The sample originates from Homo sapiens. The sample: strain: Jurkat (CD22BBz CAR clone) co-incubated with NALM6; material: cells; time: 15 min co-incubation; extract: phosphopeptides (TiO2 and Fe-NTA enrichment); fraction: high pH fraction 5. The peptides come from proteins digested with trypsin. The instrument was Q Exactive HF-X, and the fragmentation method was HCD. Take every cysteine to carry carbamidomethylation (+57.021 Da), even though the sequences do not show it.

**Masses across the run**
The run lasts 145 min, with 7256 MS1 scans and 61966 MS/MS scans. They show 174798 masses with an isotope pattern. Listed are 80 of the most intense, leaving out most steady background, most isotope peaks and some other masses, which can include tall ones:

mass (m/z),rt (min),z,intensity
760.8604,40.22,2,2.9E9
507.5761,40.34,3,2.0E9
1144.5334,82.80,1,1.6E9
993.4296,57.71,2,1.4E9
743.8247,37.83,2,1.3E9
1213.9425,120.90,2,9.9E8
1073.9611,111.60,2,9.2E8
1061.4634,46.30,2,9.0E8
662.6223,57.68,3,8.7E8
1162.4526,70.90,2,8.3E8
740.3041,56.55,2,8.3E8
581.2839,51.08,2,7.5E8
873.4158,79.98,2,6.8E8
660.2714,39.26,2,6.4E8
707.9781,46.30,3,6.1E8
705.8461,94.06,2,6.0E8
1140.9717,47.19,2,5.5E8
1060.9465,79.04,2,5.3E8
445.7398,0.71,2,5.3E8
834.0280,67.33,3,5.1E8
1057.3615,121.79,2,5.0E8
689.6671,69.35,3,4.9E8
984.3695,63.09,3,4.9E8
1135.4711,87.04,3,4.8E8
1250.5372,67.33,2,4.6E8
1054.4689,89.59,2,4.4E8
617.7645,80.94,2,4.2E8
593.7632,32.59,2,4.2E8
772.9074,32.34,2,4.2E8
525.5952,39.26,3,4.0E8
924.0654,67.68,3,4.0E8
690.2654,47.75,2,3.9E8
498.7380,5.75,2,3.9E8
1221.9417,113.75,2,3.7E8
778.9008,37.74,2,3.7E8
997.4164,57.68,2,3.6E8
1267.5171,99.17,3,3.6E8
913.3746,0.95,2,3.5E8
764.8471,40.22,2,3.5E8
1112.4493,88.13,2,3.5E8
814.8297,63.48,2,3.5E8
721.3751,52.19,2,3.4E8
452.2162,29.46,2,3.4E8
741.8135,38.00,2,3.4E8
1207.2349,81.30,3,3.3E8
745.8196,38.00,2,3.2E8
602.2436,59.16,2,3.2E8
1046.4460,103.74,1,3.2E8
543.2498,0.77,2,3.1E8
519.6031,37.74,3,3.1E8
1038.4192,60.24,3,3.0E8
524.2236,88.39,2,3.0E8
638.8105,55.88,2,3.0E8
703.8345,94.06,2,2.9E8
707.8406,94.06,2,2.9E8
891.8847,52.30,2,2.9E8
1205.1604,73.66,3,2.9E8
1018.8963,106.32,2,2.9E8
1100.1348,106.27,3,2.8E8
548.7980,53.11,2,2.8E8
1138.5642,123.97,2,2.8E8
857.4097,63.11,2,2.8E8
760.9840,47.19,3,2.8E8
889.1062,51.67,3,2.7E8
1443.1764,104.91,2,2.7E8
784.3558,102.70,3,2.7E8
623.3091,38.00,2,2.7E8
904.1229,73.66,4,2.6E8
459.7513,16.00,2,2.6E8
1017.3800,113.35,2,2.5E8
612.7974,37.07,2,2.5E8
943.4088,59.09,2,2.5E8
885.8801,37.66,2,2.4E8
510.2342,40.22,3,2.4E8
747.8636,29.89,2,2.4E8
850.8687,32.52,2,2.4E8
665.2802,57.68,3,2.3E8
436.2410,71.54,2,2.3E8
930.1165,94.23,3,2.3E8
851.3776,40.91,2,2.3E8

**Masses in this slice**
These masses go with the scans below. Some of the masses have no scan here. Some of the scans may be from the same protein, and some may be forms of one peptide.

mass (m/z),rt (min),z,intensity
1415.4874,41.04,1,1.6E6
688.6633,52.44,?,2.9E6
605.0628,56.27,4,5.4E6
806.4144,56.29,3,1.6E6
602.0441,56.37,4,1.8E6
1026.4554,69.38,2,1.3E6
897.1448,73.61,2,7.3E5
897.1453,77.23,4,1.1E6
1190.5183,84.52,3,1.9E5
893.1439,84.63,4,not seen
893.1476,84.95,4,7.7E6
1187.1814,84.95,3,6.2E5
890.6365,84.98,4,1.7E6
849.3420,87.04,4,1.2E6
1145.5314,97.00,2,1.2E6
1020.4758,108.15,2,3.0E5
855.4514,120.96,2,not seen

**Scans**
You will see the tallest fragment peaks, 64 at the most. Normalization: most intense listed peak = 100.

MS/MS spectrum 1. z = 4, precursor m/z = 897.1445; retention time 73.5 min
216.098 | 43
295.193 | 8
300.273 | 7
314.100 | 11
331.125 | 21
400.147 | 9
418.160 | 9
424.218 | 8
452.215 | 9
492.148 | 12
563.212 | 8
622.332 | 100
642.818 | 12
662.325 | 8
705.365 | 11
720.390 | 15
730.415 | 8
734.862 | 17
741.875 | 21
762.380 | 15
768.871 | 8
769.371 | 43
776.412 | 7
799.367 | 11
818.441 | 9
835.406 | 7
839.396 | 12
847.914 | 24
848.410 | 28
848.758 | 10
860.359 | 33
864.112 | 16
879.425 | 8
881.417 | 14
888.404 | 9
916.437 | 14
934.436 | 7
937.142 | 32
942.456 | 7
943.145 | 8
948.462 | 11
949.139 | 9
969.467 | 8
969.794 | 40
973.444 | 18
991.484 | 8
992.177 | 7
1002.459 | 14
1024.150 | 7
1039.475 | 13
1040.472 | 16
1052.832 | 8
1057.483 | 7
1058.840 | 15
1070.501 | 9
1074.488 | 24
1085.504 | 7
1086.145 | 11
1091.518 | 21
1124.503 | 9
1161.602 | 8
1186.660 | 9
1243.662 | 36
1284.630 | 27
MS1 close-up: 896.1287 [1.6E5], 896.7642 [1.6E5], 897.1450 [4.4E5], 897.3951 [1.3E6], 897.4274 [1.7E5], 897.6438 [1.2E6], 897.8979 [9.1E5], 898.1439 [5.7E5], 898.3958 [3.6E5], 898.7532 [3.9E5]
Interpreted peaks:
295.193	y3
730.415	y7
1161.602	y11
741.875	y14 2+
881.417	y24 3+
1002.459	y27 3+
216.098	b2
331.125	b3
418.160	b4
314.100	b3-NH3
400.147	b4-H2O
563.212	b5-H2O
Match: SQDSYPVS(ph)PR(+6)PFSSPSMS(ph)PSHGM(ox)NIHNLASGK(+4) - 20%; alternatively SQDSYPVS(ph)PR(+6)PFSS(ph)PSMSPSHGM(ox)NIHNLASGK(+4) - 20%; alternatively SQDSYPVSPR(+6)PFSS(ph)PSMS(ph)PSHGM(ox)NIHNLASGK(+4) - 15%; alternatively SQDSYPVS(ph)PR(+6)PFSSPS(ph)MSPSHGM(ox)NIHNLASGK(+4) - 5%
Source protein: Ran-binding protein 9 (RANBP9, Q96S59), if the peptide is right

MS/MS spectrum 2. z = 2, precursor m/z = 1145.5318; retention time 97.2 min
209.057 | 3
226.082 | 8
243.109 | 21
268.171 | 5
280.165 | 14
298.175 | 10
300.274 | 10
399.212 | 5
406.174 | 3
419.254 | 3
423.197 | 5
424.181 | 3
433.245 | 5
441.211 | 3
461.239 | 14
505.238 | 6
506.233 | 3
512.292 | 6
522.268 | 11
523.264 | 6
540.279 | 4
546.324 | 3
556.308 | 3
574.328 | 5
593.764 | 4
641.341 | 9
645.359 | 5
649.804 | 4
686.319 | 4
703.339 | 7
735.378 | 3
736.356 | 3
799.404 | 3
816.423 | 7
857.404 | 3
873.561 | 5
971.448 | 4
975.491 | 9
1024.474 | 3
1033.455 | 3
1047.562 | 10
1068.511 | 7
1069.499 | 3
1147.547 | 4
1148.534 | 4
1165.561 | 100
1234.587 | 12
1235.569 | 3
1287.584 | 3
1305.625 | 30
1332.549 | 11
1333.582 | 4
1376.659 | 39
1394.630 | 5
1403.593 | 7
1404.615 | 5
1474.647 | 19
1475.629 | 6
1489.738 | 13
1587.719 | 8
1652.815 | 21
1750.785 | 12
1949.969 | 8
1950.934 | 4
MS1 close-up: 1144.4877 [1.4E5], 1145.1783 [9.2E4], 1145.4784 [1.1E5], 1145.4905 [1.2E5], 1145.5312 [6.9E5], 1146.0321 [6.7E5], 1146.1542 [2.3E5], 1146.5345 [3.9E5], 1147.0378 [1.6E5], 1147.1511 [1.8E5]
Interpreted peaks:
268.171	y2
399.212	y3
512.292	y4
641.341	y5
857.404	y7
971.448	y8
1068.511	y9
1165.561	y10
1332.549	y11
1403.593	y12
1474.647	y13
1587.719	y14
1750.785	y15
1950.934	y17
1024.474	y18 2+
243.109	b2
441.211	b4
540.279	b5
703.339	b6
816.423	b7
1147.547	y10-H2O
1148.534	y10-NH3
1234.587	y11-H3PO4
1305.625	y12-H3PO4
1376.659	y13-H3PO4
1489.738	y14-H3PO4
1652.815	y15-H3PO4
1949.969	y18-H3PO4
975.491	y18-H3PO4 2+
226.082	b2-NH3
423.197	b4-H2O
424.181	b4-NH3
522.268	b5-H2O
686.319	b6-NH3
799.404	b7-NH3
280.165	internal PTV-H2O
298.175	internal PTV
461.239	internal PTVY
574.328	internal PTVYI
645.359	internal PTVYIA
Match: NQPTVYIAAS(ph)PPNTDELMSR(+6) - 99%
Source protein: TGF-beta-activated kinase 1 and MAP3K7-binding protein 2 (TAB2, Q9NYJ8)

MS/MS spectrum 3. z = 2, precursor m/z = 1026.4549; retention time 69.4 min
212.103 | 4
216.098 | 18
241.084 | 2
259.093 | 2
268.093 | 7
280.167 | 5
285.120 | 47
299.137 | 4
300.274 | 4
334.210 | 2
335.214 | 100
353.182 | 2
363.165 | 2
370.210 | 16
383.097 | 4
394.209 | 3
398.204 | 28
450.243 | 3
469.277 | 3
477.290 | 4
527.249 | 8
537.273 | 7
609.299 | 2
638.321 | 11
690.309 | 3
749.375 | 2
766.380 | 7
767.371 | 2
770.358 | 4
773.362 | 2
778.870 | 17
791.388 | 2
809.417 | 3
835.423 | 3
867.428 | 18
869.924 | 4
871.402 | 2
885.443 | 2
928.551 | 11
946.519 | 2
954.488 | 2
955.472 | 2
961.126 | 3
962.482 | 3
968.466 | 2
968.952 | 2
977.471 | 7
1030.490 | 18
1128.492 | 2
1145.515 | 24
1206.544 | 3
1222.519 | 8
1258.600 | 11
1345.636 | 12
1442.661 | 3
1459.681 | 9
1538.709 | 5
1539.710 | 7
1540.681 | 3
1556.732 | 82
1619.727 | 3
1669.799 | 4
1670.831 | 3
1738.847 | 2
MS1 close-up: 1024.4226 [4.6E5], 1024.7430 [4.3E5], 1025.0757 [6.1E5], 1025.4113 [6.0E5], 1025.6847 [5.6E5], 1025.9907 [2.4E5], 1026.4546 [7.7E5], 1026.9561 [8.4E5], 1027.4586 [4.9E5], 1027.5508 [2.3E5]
Interpreted peaks:
335.214	y3
450.243	y4
537.273	y5
638.321	y6
766.380	y7
867.428	y8
1030.490	y9
1145.515	y10
1258.600	y11
1345.636	y12
1459.681	y13
1556.732	y14
778.870	y14 2+
216.098	b2
383.097	b3
1128.492	y10-NH3
1442.661	y13-NH3
1538.709	y14-H2O
1539.710	y14-NH3
770.358	y14-NH3 2+
1738.847	y16-H3PO4
869.924	y16-H3PO4 2+
285.120	b3-H3PO4
398.204	b4-H3PO4
609.299	b6-H3PO4
809.417	b8-H3PO4
1619.727	b15-H3PO4
977.471	precursor-H3PO4 2+
212.103	internal PN
299.137	internal PNS
527.249	internal PNSLD
690.309	internal PNSLDY
Match: SQS(ph)LPNSLDYTQTSDPGR(+6) - 98%
Source protein: Regulator of microtubule dynamics protein 3 (RMDN3, Q96TC7)

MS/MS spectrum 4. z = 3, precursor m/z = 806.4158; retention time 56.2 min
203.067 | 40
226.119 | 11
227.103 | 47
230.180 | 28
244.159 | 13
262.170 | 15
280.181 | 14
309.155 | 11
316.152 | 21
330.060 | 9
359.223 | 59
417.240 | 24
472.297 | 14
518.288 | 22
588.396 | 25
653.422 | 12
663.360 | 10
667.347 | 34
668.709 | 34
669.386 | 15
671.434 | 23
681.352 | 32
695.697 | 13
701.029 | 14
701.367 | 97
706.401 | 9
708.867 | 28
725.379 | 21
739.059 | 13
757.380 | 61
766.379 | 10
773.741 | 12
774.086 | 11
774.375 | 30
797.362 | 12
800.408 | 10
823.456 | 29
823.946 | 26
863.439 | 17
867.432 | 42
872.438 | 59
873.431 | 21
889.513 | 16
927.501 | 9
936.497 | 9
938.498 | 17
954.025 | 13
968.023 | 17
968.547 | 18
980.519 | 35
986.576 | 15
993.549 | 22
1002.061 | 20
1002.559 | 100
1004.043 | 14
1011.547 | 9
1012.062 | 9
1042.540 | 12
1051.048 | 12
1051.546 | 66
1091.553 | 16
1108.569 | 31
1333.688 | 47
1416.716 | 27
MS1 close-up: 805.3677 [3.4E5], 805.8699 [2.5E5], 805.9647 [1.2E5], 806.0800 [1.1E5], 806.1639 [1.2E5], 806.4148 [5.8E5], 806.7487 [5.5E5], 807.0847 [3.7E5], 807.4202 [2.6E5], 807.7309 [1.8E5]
Interpreted peaks:
280.181	y2
417.240	y3
518.288	y4
681.352	y5
867.432	y6
980.519	y7
1108.569	y8
1333.688	y10
667.347	y10 2+
872.438	y13 2+
938.498	y14 2+
1051.546	y16 2+
701.367	y16 3+
739.059	y17 3+
203.067	b2
316.152	b3
262.170	y2-H2O
1091.553	y8-NH3
1416.716	y11-H3PO4
708.867	y11-H3PO4 2+
823.456	y13-H3PO4 2+
863.439	y13-H2O 2+
889.513	y14-H3PO4 2+
954.025	y15-H3PO4 2+
1002.559	y16-H3PO4 2+
1042.540	y16-H2O 2+
986.576	b9-H3PO4
800.408	precursor-H2O 3+
226.119	internal PQ
227.103	internal PE
230.180	internal K(+4)P
359.223	internal PEK(+4)
588.396	internal PEK(+4)PK(+4)
Match: SDIPEK(+4)PK(+4)T(ph)PQQLWYTHEK(+4) - 99%
Source protein: Nucleolar transcription factor 1 (UBTF, P17480)

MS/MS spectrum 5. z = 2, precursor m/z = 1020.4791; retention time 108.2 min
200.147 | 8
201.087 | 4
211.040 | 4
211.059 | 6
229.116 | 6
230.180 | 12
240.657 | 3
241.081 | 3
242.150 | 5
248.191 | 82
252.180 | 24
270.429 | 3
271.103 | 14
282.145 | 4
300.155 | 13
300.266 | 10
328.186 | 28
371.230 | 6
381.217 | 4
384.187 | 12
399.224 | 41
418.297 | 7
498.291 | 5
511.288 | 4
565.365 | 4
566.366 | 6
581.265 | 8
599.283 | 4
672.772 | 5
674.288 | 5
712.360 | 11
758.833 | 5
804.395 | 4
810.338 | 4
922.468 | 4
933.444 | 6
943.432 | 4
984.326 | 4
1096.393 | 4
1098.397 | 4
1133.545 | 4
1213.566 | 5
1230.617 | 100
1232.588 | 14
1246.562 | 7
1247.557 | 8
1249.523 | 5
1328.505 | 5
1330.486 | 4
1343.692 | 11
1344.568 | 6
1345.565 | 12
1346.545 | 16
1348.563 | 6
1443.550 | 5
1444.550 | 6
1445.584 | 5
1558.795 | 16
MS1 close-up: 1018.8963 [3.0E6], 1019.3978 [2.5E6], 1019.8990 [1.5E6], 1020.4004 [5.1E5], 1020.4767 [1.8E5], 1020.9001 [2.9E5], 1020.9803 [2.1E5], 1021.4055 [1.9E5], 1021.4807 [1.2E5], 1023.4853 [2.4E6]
Interpreted peaks:
804.395	y6
933.444	y7
1133.545	y9
1230.617	y10
1343.692	y11
1558.795	y13
810.338	b7
1213.566	y10-NH3
271.103	b3-H3PO4
384.187	b4-H3PO4
599.283	b6-H3PO4
712.360	b7-H3PO4
1348.563	b12-NH3
Match: S(ph)NSISQIPSLEEMQQLR - 75%; alternatively SNS(ph)ISQIPSLEEMQQLR - 10%
Source protein: TGF-beta-activated kinase 1 and MAP3K7-binding protein 2 (TAB2, Q9NYJ8)

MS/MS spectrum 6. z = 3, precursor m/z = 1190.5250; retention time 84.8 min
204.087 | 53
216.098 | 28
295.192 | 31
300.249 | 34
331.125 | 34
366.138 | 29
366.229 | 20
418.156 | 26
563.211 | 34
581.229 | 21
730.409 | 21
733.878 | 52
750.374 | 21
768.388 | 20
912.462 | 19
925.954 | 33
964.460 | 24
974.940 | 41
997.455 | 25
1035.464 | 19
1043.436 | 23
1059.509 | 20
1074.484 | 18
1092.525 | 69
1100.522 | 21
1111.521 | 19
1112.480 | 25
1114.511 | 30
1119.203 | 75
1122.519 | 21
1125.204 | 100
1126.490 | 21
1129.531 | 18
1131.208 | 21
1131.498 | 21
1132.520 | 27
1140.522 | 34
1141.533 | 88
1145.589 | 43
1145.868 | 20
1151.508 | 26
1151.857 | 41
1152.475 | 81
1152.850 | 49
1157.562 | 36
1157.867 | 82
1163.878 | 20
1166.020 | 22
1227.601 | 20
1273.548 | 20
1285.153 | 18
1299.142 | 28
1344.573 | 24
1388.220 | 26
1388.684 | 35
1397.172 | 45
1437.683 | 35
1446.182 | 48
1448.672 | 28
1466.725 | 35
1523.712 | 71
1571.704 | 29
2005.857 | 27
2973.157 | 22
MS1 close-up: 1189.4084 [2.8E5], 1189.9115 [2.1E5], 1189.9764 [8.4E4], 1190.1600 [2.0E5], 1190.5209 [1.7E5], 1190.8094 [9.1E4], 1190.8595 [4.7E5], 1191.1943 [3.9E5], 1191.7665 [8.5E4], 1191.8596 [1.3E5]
Interpreted peaks:
295.192	y3
366.229	y4
730.409	y7
1145.589	y11
1466.725	y14
733.878	y14 2+
974.940	y18 2+
216.098	b2
331.125	b3
418.156	b4
581.229	b5
768.388	y15-H3PO4 2+
925.954	y18-H3PO4 2+
1126.490	y21-H3PO4 2+
1446.182	y27-H3PO4 2+
563.211	b5-H2O
1437.683	b13-NH3
1523.712	b14-H3PO4
2005.857	b18-H3PO4
1157.867	precursor-H3PO4 3+
Match: SQDSYPVSPR(+6)PFSS(ph)PSMS(ph)PSHGMNIHNLASGK(+4) - 40%; alternatively SQDSYPVS(ph)PR(+6)PFSSPSMS(ph)PSHGMNIHNLASGK(+4) - 40%
Source protein: Ran-binding protein 9 (RANBP9, Q96S59)

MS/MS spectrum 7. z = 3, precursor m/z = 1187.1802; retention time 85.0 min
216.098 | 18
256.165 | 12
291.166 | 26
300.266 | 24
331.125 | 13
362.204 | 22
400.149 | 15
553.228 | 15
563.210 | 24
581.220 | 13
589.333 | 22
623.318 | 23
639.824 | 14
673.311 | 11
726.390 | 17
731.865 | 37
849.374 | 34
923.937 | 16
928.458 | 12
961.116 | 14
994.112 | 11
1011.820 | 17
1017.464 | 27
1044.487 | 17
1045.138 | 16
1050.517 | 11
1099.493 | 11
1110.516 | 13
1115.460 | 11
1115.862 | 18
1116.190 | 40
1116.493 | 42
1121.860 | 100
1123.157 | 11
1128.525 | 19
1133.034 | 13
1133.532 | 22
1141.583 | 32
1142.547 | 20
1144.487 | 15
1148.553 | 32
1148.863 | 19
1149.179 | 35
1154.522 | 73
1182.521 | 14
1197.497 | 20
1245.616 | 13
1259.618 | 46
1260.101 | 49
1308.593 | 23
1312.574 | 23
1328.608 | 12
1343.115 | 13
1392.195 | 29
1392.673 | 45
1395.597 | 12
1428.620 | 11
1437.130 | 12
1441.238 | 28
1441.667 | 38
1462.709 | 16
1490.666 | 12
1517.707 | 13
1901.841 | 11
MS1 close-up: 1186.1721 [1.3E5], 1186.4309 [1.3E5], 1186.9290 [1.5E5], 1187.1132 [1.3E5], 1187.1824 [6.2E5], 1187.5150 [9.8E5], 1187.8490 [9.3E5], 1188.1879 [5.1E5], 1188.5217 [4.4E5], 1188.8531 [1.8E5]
Interpreted peaks:
291.166	y3
362.204	y4
589.333	y6
726.390	y7
1141.583	y11
639.824	y12 2+
1462.709	y14
731.865	y14 2+
1308.593	y24 2+
216.098	b2
331.125	b3
581.220	b5
1197.497	b10
923.937	y18-H3PO4 2+
1133.034	y22-H3PO4 2+
1259.618	y24-H3PO4 2+
1343.115	y25-H3PO4 2+
400.149	b4-H2O
563.210	b5-H2O
1517.707	b14-H3PO4
1437.130	b26-H3PO4 2+
553.228	a5
1154.522	precursor-H3PO4 3+
1133.532	y22-H3PO4 2+ isotope
Match: SQDSYPVS(ph)PRPFSSPSMS(ph)PSHGMNIHNLASGK - 70%; alternatively SQDSYPVS(ph)PRPFSSPS(ph)MSPSHGMNIHNLASGK - 20%
Source protein: Ran-binding protein 9 (RANBP9, Q96S59)

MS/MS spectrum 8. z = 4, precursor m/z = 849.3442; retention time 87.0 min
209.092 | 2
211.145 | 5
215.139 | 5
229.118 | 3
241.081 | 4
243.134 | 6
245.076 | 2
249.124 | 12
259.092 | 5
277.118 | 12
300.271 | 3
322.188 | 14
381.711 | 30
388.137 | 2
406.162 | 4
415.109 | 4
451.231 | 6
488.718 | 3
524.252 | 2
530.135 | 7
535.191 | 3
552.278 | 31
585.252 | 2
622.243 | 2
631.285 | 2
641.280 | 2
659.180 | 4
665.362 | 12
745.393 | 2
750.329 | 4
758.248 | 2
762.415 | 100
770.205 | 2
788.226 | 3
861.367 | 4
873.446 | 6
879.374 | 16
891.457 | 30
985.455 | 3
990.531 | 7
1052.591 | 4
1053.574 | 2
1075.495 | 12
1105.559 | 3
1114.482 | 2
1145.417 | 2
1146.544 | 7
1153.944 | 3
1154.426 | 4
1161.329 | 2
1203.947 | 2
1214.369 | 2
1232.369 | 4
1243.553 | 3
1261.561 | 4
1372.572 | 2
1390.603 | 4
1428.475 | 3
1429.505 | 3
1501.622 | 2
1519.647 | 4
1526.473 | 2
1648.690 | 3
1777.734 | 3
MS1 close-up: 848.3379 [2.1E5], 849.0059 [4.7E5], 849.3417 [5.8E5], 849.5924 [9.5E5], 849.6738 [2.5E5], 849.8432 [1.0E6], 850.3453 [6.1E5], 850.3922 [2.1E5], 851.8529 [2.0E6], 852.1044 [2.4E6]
Interpreted peaks:
322.188	y2
451.231	y3
552.278	y4
665.362	y5
762.415	y6
381.711	y6 2+
891.457	y7
990.531	y8
1105.559	y9
277.118	b2
406.162	b3
622.243	b5
750.329	b6
879.374	b7
488.718	b8 2+
1075.495	b9
1146.544	b10
1261.561	b11
631.285	b11 2+
1390.603	b12
1519.647	b13
1648.690	b14
1777.734	b15
1145.417	b19 2+
745.393	y6-NH3
873.446	y7-H2O
861.367	b7-H2O
1243.553	b11-H2O
1153.944	b20-H3PO4 2+
249.124	a2
211.145	internal PI
215.139	internal IT
229.118	internal VE
241.081	internal EE-H2O
245.076	internal DE
259.092	internal EE
388.137	internal EEE
641.280	internal PVADEE
Match: FEEESKEPVADEEEEDS(ph)DDDVEPITEFR - 99%
Source protein: Methylosome subunit pICln (CLNS1A, P54105)

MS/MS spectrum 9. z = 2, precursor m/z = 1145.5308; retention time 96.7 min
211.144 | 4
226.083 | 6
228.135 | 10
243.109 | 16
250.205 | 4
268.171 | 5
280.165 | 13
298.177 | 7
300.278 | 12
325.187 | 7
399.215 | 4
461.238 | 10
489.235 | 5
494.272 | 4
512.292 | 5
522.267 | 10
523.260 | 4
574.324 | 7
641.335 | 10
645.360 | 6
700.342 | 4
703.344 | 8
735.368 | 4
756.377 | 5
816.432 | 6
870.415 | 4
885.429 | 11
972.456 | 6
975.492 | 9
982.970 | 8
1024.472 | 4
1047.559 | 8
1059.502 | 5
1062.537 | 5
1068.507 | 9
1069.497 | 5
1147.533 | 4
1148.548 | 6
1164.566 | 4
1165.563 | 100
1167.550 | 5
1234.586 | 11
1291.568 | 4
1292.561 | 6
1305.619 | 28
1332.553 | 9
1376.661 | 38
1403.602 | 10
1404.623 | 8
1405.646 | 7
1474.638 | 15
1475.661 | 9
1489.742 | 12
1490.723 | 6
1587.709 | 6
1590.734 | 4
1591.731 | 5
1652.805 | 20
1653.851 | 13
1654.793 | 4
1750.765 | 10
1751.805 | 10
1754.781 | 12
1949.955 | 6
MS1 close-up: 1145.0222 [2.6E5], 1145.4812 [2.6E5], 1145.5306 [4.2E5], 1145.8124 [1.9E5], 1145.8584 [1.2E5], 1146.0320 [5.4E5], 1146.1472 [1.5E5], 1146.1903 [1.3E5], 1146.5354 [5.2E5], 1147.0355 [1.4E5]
Same precursor as scan 2 and at about the same time. Shared peaks include that scan's y9, y10, y11, y12, y13, y14, y15 and y18 2+.
Interpreted peaks:
268.171	y2
399.215	y3
512.292	y4
641.335	y5
756.377	y6
1068.507	y9
1165.563	y10
1332.553	y11
1403.602	y12
1474.638	y13
1587.709	y14
1750.765	y15
1024.472	y18 2+
243.109	b2
703.344	b6
816.432	b7
1147.533	y10-H2O
1148.548	y10-NH3
1234.586	y11-H3PO4
1305.619	y12-H3PO4
1376.661	y13-H3PO4
1489.742	y14-H3PO4
1652.805	y15-H3PO4
1949.955	y18-H3PO4
975.492	y18-H3PO4 2+
226.083	b2-NH3
522.267	b5-H2O
523.260	b5-NH3
280.165	internal PTV-H2O
298.177	internal PTV
461.238	internal PTVY
574.324	internal PTVYI
645.360	internal PTVYIA
Match: NQPTVYIAAS(ph)PPNTDELMSR(+6) - 99%
Source protein: TGF-beta-activated kinase 1 and MAP3K7-binding protein 2 (TAB2, Q9NYJ8)

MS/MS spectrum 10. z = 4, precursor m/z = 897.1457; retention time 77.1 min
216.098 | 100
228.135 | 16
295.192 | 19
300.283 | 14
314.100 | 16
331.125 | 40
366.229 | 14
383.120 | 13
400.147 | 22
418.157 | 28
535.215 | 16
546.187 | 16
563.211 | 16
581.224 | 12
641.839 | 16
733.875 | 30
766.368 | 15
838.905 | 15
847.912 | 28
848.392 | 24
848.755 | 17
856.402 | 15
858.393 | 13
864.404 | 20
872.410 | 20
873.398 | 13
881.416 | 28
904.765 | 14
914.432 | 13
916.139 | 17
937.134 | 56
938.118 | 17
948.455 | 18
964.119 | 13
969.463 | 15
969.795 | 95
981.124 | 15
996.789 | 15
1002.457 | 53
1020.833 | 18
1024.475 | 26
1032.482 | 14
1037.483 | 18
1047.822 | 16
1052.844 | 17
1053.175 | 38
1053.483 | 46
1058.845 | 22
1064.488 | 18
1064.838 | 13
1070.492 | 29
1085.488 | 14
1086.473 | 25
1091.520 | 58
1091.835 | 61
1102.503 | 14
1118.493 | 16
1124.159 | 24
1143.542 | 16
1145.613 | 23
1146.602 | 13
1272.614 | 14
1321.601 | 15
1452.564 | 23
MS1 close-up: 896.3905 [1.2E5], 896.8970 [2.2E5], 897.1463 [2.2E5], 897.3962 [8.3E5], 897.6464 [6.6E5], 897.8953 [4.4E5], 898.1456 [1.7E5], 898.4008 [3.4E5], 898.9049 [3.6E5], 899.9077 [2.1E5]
Interpreted peaks:
295.192	y3
366.229	y4
1145.613	y11
641.839	y12 2+
733.875	y14 2+
1321.601	y24 2+
881.416	y24 3+
1002.457	y27 3+
1124.159	y30 3+
216.098	b2
331.125	b3
418.157	b4
581.224	b5
1272.614	y24-H3PO4 2+
314.100	b3-NH3
400.147	b4-H2O
563.211	b5-H2O
Match: SQDSYPVS(ph)PR(+6)PFSS(ph)PSM(ox)SPSHGMNIHNLASGK(+4) - 25%; alternatively SQDSYPVS(ph)PR(+6)PFSSPSM(ox)S(ph)PSHGMNIHNLASGK(+4) - 20%; alternatively SQDSYPVSPR(+6)PFSS(ph)PSM(ox)S(ph)PSHGMNIHNLASGK(+4) - 10%; alternatively SQDSYPVS(ph)PR(+6)PFSSPS(ph)M(ox)SPSHGMNIHNLASGK(+4) - 5%
Source protein: Ran-binding protein 9 (RANBP9, Q96S59), if the peptide is right

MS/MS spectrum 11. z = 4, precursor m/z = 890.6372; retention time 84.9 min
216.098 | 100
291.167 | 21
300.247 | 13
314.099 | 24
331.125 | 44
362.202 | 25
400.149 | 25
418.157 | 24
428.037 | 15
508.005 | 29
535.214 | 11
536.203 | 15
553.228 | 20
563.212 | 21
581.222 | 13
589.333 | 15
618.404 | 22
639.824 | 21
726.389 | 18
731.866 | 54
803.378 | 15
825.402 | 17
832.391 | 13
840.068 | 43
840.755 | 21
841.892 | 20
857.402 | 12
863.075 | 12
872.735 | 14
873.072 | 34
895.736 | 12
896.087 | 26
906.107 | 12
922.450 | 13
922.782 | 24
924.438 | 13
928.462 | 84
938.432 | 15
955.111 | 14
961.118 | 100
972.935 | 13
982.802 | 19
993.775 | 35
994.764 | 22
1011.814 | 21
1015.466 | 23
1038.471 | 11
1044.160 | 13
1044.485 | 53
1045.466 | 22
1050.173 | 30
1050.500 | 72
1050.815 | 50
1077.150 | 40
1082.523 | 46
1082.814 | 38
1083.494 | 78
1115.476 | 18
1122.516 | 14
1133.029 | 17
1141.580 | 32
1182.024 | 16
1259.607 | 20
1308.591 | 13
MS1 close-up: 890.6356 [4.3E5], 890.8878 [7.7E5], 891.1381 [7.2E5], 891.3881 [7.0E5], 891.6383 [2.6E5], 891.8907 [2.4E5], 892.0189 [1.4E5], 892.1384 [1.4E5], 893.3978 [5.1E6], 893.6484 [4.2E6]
Interpreted peaks:
291.167	y3
362.202	y4
589.333	y6
726.389	y7
1141.580	y11
639.824	y12 2+
731.866	y14 2+
972.935	y18 2+
1182.024	y22 2+
1308.591	y24 2+
872.735	y24 3+
993.775	y27 3+
1077.150	y29 3+
1115.476	y30 3+
216.098	b2
331.125	b3
418.157	b4
581.222	b5
1133.029	y22-H3PO4 2+
1259.607	y24-H3PO4 2+
314.099	b3-NH3
400.149	b4-H2O
563.212	b5-H2O
553.228	a5
873.072	y24 3+ isotope
Match: SQDSYPVS(ph)PRPFSSPSMS(ph)PSHGMNIHNLASGK - 50%; alternatively SQDSYPVS(ph)PRPFSS(ph)PSMSPSHGMNIHNLASGK - 15%; alternatively SQDSYPVS(ph)PRPFSSPS(ph)MSPSHGMNIHNLASGK - 10%; alternatively SQDSYPVS(ph)PRPFS(ph)SPSMSPSHGMNIHNLASGK - 5%
Source protein: Ran-binding protein 9 (RANBP9, Q96S59)

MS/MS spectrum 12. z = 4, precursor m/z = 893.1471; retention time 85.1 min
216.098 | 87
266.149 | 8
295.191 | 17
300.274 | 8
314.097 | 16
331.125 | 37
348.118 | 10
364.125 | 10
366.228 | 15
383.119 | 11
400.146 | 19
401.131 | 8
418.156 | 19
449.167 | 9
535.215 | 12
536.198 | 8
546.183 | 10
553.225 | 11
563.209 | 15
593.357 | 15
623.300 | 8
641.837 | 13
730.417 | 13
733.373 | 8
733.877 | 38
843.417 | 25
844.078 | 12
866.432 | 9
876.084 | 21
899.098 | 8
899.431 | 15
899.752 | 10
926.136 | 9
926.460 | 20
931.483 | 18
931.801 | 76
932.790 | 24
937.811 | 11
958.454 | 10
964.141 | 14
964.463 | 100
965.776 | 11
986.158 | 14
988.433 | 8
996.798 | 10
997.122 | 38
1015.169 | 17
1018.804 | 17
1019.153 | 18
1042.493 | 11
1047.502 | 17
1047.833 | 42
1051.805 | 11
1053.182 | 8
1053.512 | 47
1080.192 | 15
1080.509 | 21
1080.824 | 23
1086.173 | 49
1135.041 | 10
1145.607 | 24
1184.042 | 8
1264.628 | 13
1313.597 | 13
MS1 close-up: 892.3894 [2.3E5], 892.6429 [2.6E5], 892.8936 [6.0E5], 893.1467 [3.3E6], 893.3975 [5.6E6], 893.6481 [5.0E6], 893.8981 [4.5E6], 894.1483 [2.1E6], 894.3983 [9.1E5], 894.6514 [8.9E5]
Interpreted peaks:
295.191	y3
366.228	y4
593.357	y6
730.417	y7
1145.607	y11
641.837	y12 2+
733.877	y14 2+
1184.042	y22 2+
876.084	y24 3+
997.122	y27 3+
216.098	b2
331.125	b3
418.156	b4
1135.041	y22-H3PO4 2+
314.097	b3-NH3
400.146	b4-H2O
401.131	b4-NH3
563.209	b5-H2O
364.125	internal PVS(ph)
623.300	internal PVS(ph)PR(+6)
Match: SQDSYPVS(ph)PR(+6)PFSS(ph)PSMSPSHGMNIHNLASGK(+4) - 30%; alternatively SQDSYPVS(ph)PR(+6)PFSSPSMS(ph)PSHGMNIHNLASGK(+4) - 30%; alternatively SQDSYPVS(ph)PR(+6)PFSSPS(ph)MSPSHGMNIHNLASGK(+4) - 10%; alternatively SQDSYPVS(ph)PR(+6)PFS(ph)SPSMSPSHGMNIHNLASGK(+4) - 10%
Source protein: Ran-binding protein 9 (RANBP9, Q96S59), if the peptide is right

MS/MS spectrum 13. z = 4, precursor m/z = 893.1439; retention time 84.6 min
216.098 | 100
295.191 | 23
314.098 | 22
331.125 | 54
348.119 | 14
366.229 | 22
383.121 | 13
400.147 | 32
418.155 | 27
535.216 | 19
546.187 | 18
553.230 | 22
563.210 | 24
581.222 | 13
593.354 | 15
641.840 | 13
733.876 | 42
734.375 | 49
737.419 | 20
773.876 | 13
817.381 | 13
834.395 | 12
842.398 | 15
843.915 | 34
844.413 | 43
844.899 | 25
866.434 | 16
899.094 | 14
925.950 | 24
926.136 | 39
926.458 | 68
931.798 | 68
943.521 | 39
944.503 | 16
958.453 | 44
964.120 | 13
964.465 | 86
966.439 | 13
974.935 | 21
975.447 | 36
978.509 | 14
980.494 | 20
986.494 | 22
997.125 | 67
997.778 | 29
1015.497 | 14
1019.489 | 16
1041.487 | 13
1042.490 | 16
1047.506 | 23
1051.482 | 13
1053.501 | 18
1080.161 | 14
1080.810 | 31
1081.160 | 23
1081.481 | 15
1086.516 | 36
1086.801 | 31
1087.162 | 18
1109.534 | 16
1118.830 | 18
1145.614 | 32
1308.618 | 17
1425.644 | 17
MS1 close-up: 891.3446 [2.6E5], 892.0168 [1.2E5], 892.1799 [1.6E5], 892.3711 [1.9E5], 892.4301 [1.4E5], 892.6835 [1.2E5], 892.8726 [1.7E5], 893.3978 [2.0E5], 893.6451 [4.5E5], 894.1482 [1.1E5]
Interpreted peaks:
295.191	y3
366.229	y4
593.354	y6
1145.614	y11
641.840	y12 2+
733.876	y14 2+
817.381	y15 2+
974.935	y18 2+
997.125	y27 3+
1051.482	y28 3+
1118.830	y30 3+
216.098	b2
331.125	b3
418.155	b4
581.222	b5
925.950	y18-H3PO4 2+
966.439	y18-NH3 2+
1086.516	y21-H3PO4 2+
314.098	b3-NH3
400.147	b4-H2O
563.210	b5-H2O
553.230	a5
734.375	y14 2+ isotope
Match: SQDSYPVS(ph)PR(+6)PFSSPSMS(ph)PSHGMNIHNLASGK(+4) - 40%; alternatively SQDSYPVSPR(+6)PFSS(ph)PSMS(ph)PSHGMNIHNLASGK(+4) - 35%; alternatively SQDSYPVSPR(+6)PFS(ph)SPSMS(ph)PSHGMNIHNLASGK(+4) - 5%
Source protein: Ran-binding protein 9 (RANBP9, Q96S59), if the peptide is right

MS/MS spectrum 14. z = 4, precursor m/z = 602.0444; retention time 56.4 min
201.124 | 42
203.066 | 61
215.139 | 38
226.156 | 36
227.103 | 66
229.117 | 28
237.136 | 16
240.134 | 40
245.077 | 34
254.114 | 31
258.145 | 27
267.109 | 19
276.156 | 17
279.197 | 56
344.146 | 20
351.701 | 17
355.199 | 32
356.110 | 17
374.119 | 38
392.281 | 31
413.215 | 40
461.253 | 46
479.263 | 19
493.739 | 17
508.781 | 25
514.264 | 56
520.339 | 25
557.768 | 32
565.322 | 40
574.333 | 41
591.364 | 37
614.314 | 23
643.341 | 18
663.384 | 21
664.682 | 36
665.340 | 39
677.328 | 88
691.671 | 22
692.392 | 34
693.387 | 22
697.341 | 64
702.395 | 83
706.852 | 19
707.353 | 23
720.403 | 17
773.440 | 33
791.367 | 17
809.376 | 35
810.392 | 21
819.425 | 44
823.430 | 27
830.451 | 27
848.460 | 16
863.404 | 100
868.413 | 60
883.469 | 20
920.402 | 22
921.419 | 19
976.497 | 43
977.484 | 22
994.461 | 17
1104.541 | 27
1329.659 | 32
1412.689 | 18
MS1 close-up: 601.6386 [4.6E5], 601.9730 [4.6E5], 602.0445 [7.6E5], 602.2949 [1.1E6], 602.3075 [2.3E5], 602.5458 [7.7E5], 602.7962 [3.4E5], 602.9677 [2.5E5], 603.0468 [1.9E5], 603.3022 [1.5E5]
Interpreted peaks:
276.156	y2
413.215	y3
514.264	y4
677.328	y5
863.404	y6
976.497	y7
1104.541	y8
1329.659	y10
665.340	y10 2+
868.413	y13 2+
697.341	y16 3+
203.066	b2
258.145	y2-H2O
1412.689	y11-H3PO4
706.852	y11-H3PO4 2+
819.425	y13-H3PO4 2+
883.469	y14-H3PO4 2+
355.199	internal PEK
707.353	y11-H3PO4 2+ isotope
Match: SDIPEKPKT(ph)PQQLWYTHEK - 99%
Source protein: Nucleolar transcription factor 1 (UBTF, P17480)

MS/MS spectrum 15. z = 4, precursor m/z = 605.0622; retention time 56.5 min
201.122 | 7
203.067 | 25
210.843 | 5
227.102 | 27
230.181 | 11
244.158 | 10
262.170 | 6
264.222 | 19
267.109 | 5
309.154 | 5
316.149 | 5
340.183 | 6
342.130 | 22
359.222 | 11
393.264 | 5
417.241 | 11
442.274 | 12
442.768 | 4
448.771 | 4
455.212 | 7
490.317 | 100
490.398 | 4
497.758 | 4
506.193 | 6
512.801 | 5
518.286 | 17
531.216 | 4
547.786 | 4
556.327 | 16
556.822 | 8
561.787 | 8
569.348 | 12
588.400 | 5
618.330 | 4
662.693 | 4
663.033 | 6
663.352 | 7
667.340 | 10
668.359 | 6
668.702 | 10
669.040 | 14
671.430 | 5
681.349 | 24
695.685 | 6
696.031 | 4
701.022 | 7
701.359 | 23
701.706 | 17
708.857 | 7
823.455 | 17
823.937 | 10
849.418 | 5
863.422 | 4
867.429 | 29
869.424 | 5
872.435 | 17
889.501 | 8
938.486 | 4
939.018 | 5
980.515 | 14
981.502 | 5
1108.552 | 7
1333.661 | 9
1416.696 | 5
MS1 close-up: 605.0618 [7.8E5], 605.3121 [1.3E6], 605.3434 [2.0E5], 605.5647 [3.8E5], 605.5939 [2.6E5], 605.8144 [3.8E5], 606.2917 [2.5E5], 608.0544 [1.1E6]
The same neutral mass as scan 4, at another charge and at about the same time. Recurring here: that scan's y6, y7, y8, y10, y10 2+, y13 2+, y14 2+ and y16 3+.
Interpreted peaks:
417.241	y3
518.286	y4
681.349	y5
867.429	y6
980.515	y7
1108.552	y8
1333.661	y10
667.340	y10 2+
872.435	y13 2+
938.486	y14 2+
701.359	y16 3+
203.067	b2
316.149	b3
262.170	y2-H2O
663.352	y5-H2O
849.418	y6-H2O
1416.696	y11-H3PO4
708.857	y11-H3PO4 2+
823.455	y13-H3PO4 2+
863.422	y13-H2O 2+
889.501	y14-H3PO4 2+
340.183	internal IPE
359.222	internal PEK(+4)
455.212	internal DIPE
531.216	internal YTHE
Match: SDIPEK(+4)PK(+4)T(ph)PQQLWYTHEK(+4) - 99%
Source protein: Nucleolar transcription factor 1 (UBTF, P17480)

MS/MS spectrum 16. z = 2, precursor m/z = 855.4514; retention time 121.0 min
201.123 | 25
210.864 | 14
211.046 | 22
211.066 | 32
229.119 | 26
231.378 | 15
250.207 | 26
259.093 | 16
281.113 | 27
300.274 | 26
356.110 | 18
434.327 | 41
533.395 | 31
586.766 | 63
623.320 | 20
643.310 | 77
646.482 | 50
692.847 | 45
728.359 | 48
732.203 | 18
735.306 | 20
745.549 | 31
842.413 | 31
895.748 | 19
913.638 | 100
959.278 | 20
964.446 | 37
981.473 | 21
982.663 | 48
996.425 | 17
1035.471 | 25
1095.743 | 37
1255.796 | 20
Interpreted peaks:
434.327	y4
533.395	y5
646.482	y6
745.549	y7
913.638	y9
982.663	y10-H3PO4
1095.743	y11-H3PO4
Match: NAGNCLS(ph)PAVIVGLLK(+4) - 99%
Source protein: D-3-phosphoglycerate dehydrogenase (PHGDH, O43175)

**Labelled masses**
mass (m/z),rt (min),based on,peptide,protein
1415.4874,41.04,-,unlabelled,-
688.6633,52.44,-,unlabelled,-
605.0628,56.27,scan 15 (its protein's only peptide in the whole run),SDIPEK(+4)PK(+4)T(ph)PQQLWYTHEK(+4),UBTF (rests on one peptide)
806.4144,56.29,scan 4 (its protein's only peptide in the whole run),SDIPEK(+4)PK(+4)T(ph)PQQLWYTHEK(+4),UBTF (rests on one peptide)
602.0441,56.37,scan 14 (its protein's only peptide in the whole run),SDIPEKPKT(ph)PQQLWYTHEK,UBTF (rests on one peptide)
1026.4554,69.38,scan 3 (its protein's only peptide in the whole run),SQS(ph)LPNSLDYTQTSDPGR(+6),RMDN3 (rests on one peptide)
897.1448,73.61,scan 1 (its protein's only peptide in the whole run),SQDSYPVS(ph)PR(+6)PFSSPSMS(ph)PSHGM(ox)NIHNLASGK(+4) (only a guess),"RANBP9, if the peptide is right (rests on one peptide)"
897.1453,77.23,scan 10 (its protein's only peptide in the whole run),SQDSYPVS(ph)PR(+6)PFSS(ph)PSM(ox)SPSHGMNIHNLASGK(+4) (only a guess),"RANBP9, if the peptide is right (rests on one peptide)"
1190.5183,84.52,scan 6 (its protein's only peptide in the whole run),SQDSYPVSPR(+6)PFSS(ph)PSMS(ph)PSHGMNIHNLASGK(+4) (site uncertain),RANBP9 (rests on one peptide)
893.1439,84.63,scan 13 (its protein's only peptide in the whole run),SQDSYPVS(ph)PR(+6)PFSSPSMS(ph)PSHGMNIHNLASGK(+4) (only a guess),"RANBP9, if the peptide is right (rests on one peptide)"
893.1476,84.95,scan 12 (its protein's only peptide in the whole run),SQDSYPVS(ph)PR(+6)PFSS(ph)PSMSPSHGMNIHNLASGK(+4) (only a guess),"RANBP9, if the peptide is right (rests on one peptide)"
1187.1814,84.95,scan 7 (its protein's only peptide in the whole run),SQDSYPVS(ph)PRPFSSPSMS(ph)PSHGMNIHNLASGK (site uncertain),RANBP9 (rests on one peptide)
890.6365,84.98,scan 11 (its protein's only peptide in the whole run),SQDSYPVS(ph)PRPFSSPSMS(ph)PSHGMNIHNLASGK (site uncertain),RANBP9 (rests on one peptide)
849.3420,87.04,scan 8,FEEESKEPVADEEEEDS(ph)DDDVEPITEFR,CLNS1A
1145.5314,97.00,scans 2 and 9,NQPTVYIAAS(ph)PPNTDELMSR(+6),TAB2
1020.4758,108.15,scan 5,S(ph)NSISQIPSLEEMQQLR (site uncertain),TAB2
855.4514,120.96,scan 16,NAGNCLS(ph)PAVIVGLLK(+4),PHGDH

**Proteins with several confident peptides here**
- Scans 2, 5 and 9: 2 peptides of TGF-beta-activated kinase 1 and MAP3K7-binding protein 2 (TAB2, Q9NYJ8). These scans cover residues 363-382 and 580-596 of its 693 residues.